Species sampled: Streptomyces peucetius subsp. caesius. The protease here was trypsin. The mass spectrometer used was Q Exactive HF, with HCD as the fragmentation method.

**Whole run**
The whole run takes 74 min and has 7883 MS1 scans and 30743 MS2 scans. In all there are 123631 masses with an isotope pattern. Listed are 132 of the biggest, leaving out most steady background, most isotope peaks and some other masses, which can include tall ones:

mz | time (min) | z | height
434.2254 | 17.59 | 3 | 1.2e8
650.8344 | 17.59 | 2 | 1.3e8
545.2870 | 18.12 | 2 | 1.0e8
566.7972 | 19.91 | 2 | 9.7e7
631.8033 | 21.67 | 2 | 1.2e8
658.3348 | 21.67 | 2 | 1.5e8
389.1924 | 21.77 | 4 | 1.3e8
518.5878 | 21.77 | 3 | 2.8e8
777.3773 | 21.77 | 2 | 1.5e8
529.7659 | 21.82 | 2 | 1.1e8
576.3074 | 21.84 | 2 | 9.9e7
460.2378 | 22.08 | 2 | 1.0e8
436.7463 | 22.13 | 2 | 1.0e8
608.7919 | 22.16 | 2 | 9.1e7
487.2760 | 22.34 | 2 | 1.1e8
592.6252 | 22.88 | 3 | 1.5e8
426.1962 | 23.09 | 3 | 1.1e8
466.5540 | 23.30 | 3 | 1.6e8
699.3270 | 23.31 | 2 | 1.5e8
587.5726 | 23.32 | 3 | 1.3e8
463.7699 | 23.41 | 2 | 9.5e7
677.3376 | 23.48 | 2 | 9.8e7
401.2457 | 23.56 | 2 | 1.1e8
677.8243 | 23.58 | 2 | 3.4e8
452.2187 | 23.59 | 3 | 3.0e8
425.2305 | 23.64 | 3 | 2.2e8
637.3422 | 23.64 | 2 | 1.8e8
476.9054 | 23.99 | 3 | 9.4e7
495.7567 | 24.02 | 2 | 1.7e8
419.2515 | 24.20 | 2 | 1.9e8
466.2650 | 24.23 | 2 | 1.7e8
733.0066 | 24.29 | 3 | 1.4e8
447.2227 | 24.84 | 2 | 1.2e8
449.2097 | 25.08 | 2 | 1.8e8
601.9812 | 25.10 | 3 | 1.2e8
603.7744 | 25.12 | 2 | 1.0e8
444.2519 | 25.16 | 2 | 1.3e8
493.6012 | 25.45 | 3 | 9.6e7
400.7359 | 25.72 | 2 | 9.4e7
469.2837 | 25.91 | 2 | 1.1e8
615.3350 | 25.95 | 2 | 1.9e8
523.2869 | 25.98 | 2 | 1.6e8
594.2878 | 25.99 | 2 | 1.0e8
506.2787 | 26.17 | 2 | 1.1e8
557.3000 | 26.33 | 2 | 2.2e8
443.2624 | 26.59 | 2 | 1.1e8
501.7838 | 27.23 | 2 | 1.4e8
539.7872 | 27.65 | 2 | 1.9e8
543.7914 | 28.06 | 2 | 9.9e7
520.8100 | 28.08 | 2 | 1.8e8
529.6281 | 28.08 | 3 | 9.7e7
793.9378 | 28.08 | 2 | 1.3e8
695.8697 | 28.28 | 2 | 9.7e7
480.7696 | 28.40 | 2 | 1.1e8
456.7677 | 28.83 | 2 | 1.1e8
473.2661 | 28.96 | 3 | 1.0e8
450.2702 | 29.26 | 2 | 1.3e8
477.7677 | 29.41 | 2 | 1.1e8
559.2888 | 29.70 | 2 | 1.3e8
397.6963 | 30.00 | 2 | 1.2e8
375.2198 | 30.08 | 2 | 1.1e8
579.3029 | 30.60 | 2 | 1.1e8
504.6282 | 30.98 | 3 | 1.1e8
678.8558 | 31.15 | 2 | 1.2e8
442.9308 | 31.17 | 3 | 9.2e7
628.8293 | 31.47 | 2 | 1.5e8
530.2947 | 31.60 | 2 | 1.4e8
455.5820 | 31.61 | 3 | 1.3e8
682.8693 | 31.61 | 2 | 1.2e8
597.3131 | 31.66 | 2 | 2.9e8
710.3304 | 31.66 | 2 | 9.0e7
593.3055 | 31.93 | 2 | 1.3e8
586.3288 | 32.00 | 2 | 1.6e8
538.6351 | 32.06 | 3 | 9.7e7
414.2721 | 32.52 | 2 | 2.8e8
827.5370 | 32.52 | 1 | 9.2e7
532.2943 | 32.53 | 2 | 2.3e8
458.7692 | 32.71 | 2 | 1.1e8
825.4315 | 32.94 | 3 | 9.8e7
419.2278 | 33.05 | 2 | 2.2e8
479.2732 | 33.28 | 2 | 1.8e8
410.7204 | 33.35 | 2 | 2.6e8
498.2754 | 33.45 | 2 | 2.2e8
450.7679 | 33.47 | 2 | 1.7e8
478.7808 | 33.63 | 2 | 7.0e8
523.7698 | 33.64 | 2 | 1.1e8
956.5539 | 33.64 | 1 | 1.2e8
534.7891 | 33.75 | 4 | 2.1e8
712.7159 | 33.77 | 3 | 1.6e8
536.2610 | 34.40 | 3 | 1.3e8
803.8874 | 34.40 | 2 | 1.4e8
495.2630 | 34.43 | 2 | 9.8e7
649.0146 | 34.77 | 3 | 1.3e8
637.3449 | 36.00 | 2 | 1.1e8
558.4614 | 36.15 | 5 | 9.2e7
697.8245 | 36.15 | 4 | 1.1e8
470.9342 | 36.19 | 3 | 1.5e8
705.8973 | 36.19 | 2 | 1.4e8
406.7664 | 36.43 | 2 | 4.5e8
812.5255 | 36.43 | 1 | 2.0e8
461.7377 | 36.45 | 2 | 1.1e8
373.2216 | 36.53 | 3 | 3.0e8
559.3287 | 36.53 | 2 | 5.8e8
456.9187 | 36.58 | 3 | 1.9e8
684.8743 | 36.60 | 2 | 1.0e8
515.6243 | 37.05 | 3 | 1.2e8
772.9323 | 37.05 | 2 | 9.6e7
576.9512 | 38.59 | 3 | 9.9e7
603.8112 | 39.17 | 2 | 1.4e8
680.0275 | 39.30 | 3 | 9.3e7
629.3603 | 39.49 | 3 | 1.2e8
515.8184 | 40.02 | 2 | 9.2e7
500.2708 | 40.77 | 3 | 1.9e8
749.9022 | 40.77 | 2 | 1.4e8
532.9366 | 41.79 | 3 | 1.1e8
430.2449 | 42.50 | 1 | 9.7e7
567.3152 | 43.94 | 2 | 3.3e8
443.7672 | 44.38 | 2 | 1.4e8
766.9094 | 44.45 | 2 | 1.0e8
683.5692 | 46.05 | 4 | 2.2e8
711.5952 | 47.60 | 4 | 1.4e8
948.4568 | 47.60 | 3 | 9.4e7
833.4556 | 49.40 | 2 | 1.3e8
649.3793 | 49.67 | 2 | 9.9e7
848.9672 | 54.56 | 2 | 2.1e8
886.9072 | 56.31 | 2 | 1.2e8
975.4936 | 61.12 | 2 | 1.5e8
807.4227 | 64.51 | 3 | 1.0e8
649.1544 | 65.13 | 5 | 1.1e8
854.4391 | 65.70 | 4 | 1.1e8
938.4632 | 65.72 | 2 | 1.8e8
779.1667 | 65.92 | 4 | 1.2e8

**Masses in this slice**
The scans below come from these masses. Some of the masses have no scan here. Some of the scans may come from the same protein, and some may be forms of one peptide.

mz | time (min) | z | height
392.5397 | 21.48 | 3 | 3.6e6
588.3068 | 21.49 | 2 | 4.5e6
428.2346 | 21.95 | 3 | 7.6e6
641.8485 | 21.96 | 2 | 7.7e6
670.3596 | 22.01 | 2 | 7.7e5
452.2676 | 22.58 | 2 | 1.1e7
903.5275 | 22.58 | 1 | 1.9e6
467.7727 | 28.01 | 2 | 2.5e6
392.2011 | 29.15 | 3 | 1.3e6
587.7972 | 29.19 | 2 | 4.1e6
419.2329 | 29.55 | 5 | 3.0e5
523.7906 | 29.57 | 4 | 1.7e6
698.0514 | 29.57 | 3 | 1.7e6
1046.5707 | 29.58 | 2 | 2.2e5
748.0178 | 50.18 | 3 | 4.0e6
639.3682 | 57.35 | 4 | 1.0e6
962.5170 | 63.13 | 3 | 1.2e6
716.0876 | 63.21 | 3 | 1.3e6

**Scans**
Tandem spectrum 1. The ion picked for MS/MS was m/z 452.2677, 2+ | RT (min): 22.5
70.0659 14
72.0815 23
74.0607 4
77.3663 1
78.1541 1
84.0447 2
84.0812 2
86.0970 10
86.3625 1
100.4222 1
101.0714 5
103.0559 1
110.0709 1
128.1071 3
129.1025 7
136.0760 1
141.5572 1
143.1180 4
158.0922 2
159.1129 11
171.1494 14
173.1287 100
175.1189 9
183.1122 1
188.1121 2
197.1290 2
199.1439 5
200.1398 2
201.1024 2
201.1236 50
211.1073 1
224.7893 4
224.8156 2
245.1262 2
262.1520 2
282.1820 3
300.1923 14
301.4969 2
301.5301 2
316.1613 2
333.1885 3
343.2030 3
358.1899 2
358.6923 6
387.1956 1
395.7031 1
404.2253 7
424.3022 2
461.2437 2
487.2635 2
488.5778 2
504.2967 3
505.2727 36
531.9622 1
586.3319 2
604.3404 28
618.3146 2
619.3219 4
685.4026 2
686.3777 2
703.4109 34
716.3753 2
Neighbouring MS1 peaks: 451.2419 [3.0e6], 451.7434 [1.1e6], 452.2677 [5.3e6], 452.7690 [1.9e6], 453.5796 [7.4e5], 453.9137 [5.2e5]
Peptide: TVVVTAASR, probability 99%
Fragment matches:
a2	173.1287
b2	201.1236
y5	505.2727
y7	703.4109
y6	604.3404
immonium V	72.0815
b3	300.1923
VV-CO internal	171.1494
y1	175.1189
y4	404.2253
VV internal	199.1439
a1	74.0607
y3	333.1885
y7-H2O²⁺	343.2030
b3-H2O	282.1820
y1-NH3	158.0922
y3-NH3	316.1613
y2-NH3	245.1262
y6-H2O	586.3319
y7-H2O	685.4026
y2	262.1520
y5-H2O	487.2635
y7-NH3	686.3777
b2-H2O	183.1122
y4-NH3	387.1956

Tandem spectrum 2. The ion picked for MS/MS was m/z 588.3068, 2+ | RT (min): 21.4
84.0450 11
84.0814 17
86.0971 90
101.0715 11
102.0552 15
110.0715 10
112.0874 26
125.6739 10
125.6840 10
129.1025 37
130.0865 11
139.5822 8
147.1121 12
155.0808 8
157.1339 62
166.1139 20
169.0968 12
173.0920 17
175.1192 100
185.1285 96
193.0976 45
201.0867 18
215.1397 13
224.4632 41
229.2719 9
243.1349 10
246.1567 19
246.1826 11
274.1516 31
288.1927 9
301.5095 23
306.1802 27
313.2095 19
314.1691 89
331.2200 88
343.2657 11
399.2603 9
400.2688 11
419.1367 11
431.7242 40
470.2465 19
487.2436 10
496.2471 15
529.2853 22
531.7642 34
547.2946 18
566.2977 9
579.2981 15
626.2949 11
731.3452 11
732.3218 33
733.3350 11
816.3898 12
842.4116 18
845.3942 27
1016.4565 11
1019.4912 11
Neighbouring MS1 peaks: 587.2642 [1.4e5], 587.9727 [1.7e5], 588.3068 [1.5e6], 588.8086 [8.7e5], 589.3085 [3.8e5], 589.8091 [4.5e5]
Peptide: LAEISDTDRR, probability 99%
Fragment matches:
y1	175.1192
b2	185.1285
immonium L/I	86.0971
b3	314.1691
y2	331.2200
a2	157.1339
y7²⁺	431.7242
y9²⁺	531.7642
y6-NH3	732.3218
b8	845.3942
immonium R-NH3	112.0874
y4-H2O	529.2853
y2-H2O	313.2095
AE internal	201.0867
y4	547.2946
AE-CO internal	173.0920
y8²⁺	496.2471
prec-H2O²⁺	579.2981
immonium E	102.0552
EI-CO internal	215.1397
immonium E-H2O	84.0450
y6-H2O	731.3452
y8-H2O²⁺	487.2436
EI internal	243.1349

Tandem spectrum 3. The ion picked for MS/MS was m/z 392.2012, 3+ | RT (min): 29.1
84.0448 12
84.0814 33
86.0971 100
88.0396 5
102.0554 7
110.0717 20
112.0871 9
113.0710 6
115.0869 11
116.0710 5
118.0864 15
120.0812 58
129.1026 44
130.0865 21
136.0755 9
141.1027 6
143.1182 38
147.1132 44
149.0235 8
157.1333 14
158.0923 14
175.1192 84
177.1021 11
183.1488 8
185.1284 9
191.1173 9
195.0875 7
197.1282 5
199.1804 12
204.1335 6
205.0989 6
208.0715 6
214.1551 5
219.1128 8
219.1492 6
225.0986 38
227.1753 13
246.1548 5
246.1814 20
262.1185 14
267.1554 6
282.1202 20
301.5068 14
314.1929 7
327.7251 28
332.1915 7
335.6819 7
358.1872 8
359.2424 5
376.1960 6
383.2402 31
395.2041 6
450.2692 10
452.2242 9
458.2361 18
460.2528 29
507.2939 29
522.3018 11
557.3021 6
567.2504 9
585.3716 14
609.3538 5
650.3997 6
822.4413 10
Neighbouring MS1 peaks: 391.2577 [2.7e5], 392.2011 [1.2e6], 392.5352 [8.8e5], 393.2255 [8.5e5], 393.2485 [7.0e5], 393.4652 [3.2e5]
Peptide: SHGLGDTGGFVK, probability 99%
Fragment matches:
immonium L/I	86.0971
immonium F	120.0812
y1-H2O	129.1026
y1	147.1132
b2	225.0986
immonium K-NH3	84.0814
y5	507.2939
y1-NH3	130.0865
immonium H	110.0717
y2	246.1814
b3	282.1202
GGF internal	262.1185
y4	450.2692
b6	567.2504
b5	452.2242
b4	395.2041
immonium D	88.0396
y3²⁺	197.1282

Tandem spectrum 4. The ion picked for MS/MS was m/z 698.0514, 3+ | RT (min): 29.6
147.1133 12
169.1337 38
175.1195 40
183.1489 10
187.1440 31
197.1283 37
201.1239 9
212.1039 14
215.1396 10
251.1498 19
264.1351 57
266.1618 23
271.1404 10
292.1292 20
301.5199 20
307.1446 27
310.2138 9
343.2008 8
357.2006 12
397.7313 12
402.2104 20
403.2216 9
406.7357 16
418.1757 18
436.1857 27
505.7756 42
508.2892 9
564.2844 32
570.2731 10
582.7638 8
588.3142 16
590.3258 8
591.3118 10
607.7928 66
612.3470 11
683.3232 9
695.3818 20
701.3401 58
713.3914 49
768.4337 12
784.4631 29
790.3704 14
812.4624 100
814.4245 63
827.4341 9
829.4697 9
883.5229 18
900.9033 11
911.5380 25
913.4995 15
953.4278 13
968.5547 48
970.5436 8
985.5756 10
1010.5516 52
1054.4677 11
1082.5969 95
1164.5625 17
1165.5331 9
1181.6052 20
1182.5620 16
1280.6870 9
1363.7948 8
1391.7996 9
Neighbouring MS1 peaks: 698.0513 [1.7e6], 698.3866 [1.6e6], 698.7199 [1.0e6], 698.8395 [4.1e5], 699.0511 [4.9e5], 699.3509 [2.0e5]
Peptide: GTSRPITVVGNPVLHKEC(cam)K, probability 99%
Fragment matches:
b8	812.4624
b11	1082.5969
y6	814.4245
y5	701.3401
y8	1010.5516
b7	713.3914
b10	968.5547
y8²⁺	505.7756
PV-CO internal	169.1337
PV internal	197.1283
y4	564.2844
IT-CO internal	187.1440
a8	784.4631
y3	436.1857
y2	307.1446
b9	911.5380
HK internal	266.1618
b4	402.2104
y10	1181.6052
b7-H2O	695.3818
LH internal	251.1498
y3-H2O	418.1757
b8²⁺	406.7357
y7	913.4995
NP internal	212.1039
y1	147.1133
b7²⁺	357.2006
b8-H2O²⁺	397.7313
b6	612.3470
VGN internal	271.1404
y10²⁺	591.3118
IT internal	215.1396
PVL internal	310.2138
LHKE internal	508.2892
b14	1391.7996
TV internal	201.1239
y5-H2O	683.3232
y11	1280.6870
b12²⁺	590.3258

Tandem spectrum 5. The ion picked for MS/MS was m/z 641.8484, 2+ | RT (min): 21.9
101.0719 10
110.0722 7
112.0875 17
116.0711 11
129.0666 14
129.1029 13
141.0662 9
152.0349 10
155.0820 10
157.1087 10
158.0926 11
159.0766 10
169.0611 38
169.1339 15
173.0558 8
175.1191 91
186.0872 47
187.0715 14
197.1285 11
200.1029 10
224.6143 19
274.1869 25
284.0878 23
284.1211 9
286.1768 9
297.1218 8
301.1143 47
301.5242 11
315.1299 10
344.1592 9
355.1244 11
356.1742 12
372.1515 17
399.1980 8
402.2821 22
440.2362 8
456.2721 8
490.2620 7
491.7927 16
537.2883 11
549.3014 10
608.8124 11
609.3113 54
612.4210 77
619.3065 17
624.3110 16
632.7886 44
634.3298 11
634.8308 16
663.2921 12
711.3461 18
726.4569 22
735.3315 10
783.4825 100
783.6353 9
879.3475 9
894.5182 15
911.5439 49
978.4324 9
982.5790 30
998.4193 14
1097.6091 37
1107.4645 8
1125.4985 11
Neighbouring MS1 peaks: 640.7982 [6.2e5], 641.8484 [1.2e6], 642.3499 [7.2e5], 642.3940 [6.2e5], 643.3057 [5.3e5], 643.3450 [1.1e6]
Peptide: GQDAQGNPIKVR, probability 99%
Fragment matches:
y7	783.4825
y1	175.1191
y5	612.4210
y8	911.5439
b3	301.1143
b2	186.0872
b2-NH3	169.0611
y10	1097.6091
y9	982.5790
y2	274.1869
b3-NH3	284.0878
y6	726.4569
y3	402.2821
immonium R-NH3	112.0875
b4	372.1515
y9²⁺	491.7927
y8-NH3	894.5182
DA internal	187.0715
b4-NH3	355.1244
a2	158.0926
immonium Q	101.0719
DA-CO internal	159.0766
y1-H2O	157.1087
AQ internal	200.1029
y10²⁺	549.3014
QDA internal	315.1299
a4	344.1592
y8²⁺	456.2721

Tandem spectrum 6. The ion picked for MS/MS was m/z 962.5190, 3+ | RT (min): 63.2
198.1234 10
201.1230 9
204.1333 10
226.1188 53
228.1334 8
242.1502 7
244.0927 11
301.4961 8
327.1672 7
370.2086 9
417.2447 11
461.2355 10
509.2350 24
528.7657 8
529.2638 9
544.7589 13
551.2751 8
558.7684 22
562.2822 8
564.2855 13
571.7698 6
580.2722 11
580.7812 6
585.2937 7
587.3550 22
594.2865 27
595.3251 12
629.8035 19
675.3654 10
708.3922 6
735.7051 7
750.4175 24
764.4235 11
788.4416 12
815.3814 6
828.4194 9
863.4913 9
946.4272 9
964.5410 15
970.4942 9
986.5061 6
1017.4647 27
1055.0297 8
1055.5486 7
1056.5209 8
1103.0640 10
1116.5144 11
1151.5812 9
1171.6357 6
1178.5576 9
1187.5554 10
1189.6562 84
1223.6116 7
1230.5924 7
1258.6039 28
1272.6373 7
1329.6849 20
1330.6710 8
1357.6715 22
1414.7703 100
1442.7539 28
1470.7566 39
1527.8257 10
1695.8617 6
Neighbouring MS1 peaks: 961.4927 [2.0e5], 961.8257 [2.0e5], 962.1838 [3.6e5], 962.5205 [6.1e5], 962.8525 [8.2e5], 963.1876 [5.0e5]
Peptide: MRDQLGGGMAVAAVLPQPQTLYGLGGVGK as its M+1 isotope, probability 99%
Fragment matches:
y14	1414.7703
y12	1189.6562
PQ internal	226.1188
b15	1470.7566
prec²⁺	1442.7539
b13	1258.6039
b12²⁺	594.2865
b10	1017.4647
b10²⁺	509.2350
y8	750.4175
b11²⁺	558.7684
b14	1357.6715
y7	587.3550
b13²⁺	629.8035
y10	964.5410
y12²⁺	595.3251
y5	417.2447
b11	1116.5144
y15²⁺	764.4235
DQ internal	244.0927
b12	1187.5554
y15	1527.8257
y2	204.1333
PQ-CO internal	198.1234
y9	863.4913
b9	946.4272
LGG internal	228.1334
QL internal	242.1502
PQT internal	327.1672
b17	1695.8617
y12-H2O	1171.6357
b8	815.3814

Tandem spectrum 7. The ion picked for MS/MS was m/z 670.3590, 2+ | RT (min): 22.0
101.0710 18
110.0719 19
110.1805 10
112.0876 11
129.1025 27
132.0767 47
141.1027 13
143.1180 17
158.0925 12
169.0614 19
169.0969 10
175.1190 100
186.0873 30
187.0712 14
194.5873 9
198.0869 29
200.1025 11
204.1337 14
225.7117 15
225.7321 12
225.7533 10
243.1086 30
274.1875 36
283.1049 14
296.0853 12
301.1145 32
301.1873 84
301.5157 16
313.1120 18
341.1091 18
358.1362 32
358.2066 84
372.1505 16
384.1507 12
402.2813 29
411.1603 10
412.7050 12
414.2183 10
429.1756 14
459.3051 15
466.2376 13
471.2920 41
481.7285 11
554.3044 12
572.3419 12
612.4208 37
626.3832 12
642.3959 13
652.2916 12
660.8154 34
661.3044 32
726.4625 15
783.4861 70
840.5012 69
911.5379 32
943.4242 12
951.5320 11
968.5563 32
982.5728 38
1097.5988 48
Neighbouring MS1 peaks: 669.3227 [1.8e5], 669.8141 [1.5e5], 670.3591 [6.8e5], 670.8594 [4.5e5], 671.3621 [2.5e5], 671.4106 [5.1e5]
Against scan 5, the neutral mass is about 57.02 Da heavier. The peaks in common include that scan's y2, y3, y5, y6, y7, y8, y9 and y10. Shifted by that mass: scan 5's b2 to 243.1086, b3 to 358.1362, b4 to 429.1756.
Peptide: (cam)-GQDAQGNPIKVR, probability 70%
Fragment matches:
y1	175.1190
y7	783.4861
y10	1097.5988
y9	982.5728
y5	612.4208
y2	274.1875
b3	358.1362
y8	911.5379
b2	243.1086
y3	402.2813
b3-NH3	341.1091
immonium Q	101.0710
DAQG internal	372.1505
y6	726.4625
b4	429.1756
y1-NH3	158.0925
immonium R-NH3	112.0876
b4-H2O	411.1603

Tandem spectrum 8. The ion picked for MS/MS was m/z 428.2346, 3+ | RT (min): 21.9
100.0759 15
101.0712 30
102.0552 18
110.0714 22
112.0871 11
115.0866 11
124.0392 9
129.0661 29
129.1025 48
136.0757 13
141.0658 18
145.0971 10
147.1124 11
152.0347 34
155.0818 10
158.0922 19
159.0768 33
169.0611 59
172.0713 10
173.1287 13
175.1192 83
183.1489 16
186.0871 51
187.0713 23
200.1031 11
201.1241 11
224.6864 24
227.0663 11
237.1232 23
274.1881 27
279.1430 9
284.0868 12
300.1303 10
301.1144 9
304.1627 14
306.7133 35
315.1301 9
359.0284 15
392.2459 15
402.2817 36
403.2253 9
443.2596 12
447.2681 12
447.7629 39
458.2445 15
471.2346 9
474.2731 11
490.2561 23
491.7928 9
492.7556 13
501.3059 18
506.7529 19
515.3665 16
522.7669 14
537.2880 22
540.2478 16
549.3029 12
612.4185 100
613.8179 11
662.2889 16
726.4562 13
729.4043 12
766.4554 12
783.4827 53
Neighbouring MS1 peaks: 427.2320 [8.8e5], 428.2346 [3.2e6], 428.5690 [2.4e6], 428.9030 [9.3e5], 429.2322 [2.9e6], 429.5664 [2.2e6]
The same neutral mass as scan 5, at another charge and at about the same time. Shared peaks include that scan's y1, y2, y3, y5, y6, y7, y9²⁺ and y10²⁺.
Peptide: GQDAQGNPIKVR, probability 99%
Fragment matches:
y5	612.4185
y1	175.1192
b2-NH3	169.0611
y7	783.4827
b2	186.0871
y8-NH3²⁺	447.7629
y3	402.2817
y5²⁺	306.7133
DA-CO internal	159.0768
immonium Q	101.0712
y2	274.1881
DA internal	187.0713
a2	158.0922
y4	515.3665
y7²⁺	392.2459
y6	726.4562
b3-NH3	284.0868
y10²⁺	549.3029
y7-NH3	766.4554
AQ internal	200.1031
immonium R-NH3	112.0871
GN internal	172.0713
QGN internal	300.1303
b3	301.1144
QDA internal	315.1301
y9²⁺	491.7928

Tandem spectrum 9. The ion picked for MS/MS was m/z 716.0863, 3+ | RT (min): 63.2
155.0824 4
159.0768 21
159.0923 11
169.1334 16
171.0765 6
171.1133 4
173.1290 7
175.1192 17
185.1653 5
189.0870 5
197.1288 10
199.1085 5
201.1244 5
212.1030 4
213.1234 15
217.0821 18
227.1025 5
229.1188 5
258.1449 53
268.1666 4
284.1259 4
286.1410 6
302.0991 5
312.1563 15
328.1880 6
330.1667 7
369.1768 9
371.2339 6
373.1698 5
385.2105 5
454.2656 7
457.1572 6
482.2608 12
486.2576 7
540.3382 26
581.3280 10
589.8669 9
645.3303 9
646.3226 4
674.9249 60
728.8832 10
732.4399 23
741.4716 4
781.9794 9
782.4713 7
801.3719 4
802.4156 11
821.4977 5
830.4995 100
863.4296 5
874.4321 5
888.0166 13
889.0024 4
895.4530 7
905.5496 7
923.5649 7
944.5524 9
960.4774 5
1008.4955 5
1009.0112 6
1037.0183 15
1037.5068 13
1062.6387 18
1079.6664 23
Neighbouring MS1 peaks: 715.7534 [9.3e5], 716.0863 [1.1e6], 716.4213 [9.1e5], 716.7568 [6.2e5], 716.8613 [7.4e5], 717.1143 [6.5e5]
Peptide: TGVLDPVDGLVPVAAPLSIRR as its M+1 isotope, probability 99%
Fragment matches:
y16²⁺	830.4995
y13²⁺	674.9249
b3	258.1449
y10²⁺	540.3382
y14²⁺	732.4399
y10	1079.6664
b2	159.0768
y10-NH3	1062.6387
y1	175.1192
PV-CO internal	169.1334
DPV internal	312.1563
y17²⁺	888.0166
PVDGL internal	482.2608
PV internal	197.1288
PVDGLV internal	581.3280
y18²⁺	944.5524
y11²⁺	589.8669
y15²⁺	781.9794
PVDG internal	369.1768
LS-CO internal	173.1290
b5	486.2576
DGL internal	286.1410
b4	371.2339
VLD internal	328.1880
y16-H2O²⁺	821.4977
LD internal	229.1188
LS internal	201.1244
GVLD internal	385.2105
y6	741.4716
GL internal	171.1133
PVA internal	268.1666

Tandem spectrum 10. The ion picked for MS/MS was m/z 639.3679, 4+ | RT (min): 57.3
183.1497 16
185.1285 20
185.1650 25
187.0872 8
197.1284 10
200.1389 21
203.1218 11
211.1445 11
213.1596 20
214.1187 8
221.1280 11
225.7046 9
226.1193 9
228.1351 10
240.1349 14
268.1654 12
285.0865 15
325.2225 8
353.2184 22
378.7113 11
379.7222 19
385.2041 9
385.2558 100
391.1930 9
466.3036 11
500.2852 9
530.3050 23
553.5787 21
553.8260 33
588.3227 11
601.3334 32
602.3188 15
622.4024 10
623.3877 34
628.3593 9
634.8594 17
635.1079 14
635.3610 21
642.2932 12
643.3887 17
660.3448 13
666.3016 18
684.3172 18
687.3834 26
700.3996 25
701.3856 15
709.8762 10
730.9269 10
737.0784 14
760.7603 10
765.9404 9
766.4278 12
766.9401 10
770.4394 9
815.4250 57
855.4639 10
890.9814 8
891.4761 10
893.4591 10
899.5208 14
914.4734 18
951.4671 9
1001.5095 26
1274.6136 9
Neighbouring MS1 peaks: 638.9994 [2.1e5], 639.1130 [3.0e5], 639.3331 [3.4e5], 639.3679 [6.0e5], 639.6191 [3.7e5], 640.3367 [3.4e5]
Peptide: no peptide assigned

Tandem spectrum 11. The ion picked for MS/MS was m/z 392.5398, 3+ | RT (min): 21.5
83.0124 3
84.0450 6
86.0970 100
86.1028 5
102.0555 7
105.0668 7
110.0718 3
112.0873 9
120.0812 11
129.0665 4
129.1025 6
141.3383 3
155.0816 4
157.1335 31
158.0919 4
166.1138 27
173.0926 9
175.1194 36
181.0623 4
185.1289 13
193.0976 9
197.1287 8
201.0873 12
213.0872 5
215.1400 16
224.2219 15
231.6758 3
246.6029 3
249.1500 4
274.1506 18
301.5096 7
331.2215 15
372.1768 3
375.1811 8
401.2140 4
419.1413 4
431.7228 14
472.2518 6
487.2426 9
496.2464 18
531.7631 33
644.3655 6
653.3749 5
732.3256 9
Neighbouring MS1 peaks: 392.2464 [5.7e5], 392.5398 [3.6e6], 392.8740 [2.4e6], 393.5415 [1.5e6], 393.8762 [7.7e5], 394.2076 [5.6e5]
The same neutral mass as scan 2, at another charge and at about the same time. Recurring here: scan 2's b2, y1, y2, y7²⁺, y8²⁺ and y9²⁺.
Peptide: LAEISDTDRR, probability 99%
Fragment matches:
immonium L/I	86.0970
y1	175.1194
y9²⁺	531.7631
a2	157.1335
y2²⁺	166.1138
y8²⁺	496.2464
y4²⁺	274.1506
y2	331.2215
y7²⁺	431.7228
b2	185.1289
AE internal	201.0873
y6-NH3	732.3256
y8-H2O²⁺	487.2426
AE-CO internal	173.0926
immonium R-NH3	112.0873
y6²⁺	375.1811
immonium E	102.0555
immonium E-H2O	84.0450
y1-NH3	158.0919
SDTD internal	419.1413

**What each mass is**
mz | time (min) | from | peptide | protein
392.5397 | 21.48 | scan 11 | LAEISDTDRR | -
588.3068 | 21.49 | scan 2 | LAEISDTDRR | -
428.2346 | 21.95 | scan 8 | GQDAQGNPIKVR | def
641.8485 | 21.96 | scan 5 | GQDAQGNPIKVR | def
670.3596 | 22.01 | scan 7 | (cam)-GQDAQGNPIKVR (uncertain) | def, if the peptide is right
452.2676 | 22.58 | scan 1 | TVVVTAASR | -
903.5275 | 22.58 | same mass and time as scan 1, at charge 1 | TVVVTAASR | -
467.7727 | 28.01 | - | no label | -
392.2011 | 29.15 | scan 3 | SHGLGDTGGFVK | -
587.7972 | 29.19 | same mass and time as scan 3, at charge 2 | SHGLGDTGGFVK | -
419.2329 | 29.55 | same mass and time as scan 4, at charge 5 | GTSRPITVVGNPVLHKEC(cam)K | def
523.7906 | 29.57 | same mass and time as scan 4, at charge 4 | GTSRPITVVGNPVLHKEC(cam)K | def
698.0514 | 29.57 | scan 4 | GTSRPITVVGNPVLHKEC(cam)K | def
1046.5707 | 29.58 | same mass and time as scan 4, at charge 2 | GTSRPITVVGNPVLHKEC(cam)K | def
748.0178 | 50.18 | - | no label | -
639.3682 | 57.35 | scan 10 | no label | -
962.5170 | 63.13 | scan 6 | MRDQLGGGMAVAAVLPQPQTLYGLGGVGK as its M+1 isotope | -
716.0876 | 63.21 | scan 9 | TGVLDPVDGLVPVAAPLSIRR as its M+1 isotope | -

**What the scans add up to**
- Scans 4, 5 and 8: 2 peptides of Peptide deformylase (def, A0ABY6IDN8). These scans cover residues 34-52 and 150-161 of its 211 residues. Scan 7 may belong here too.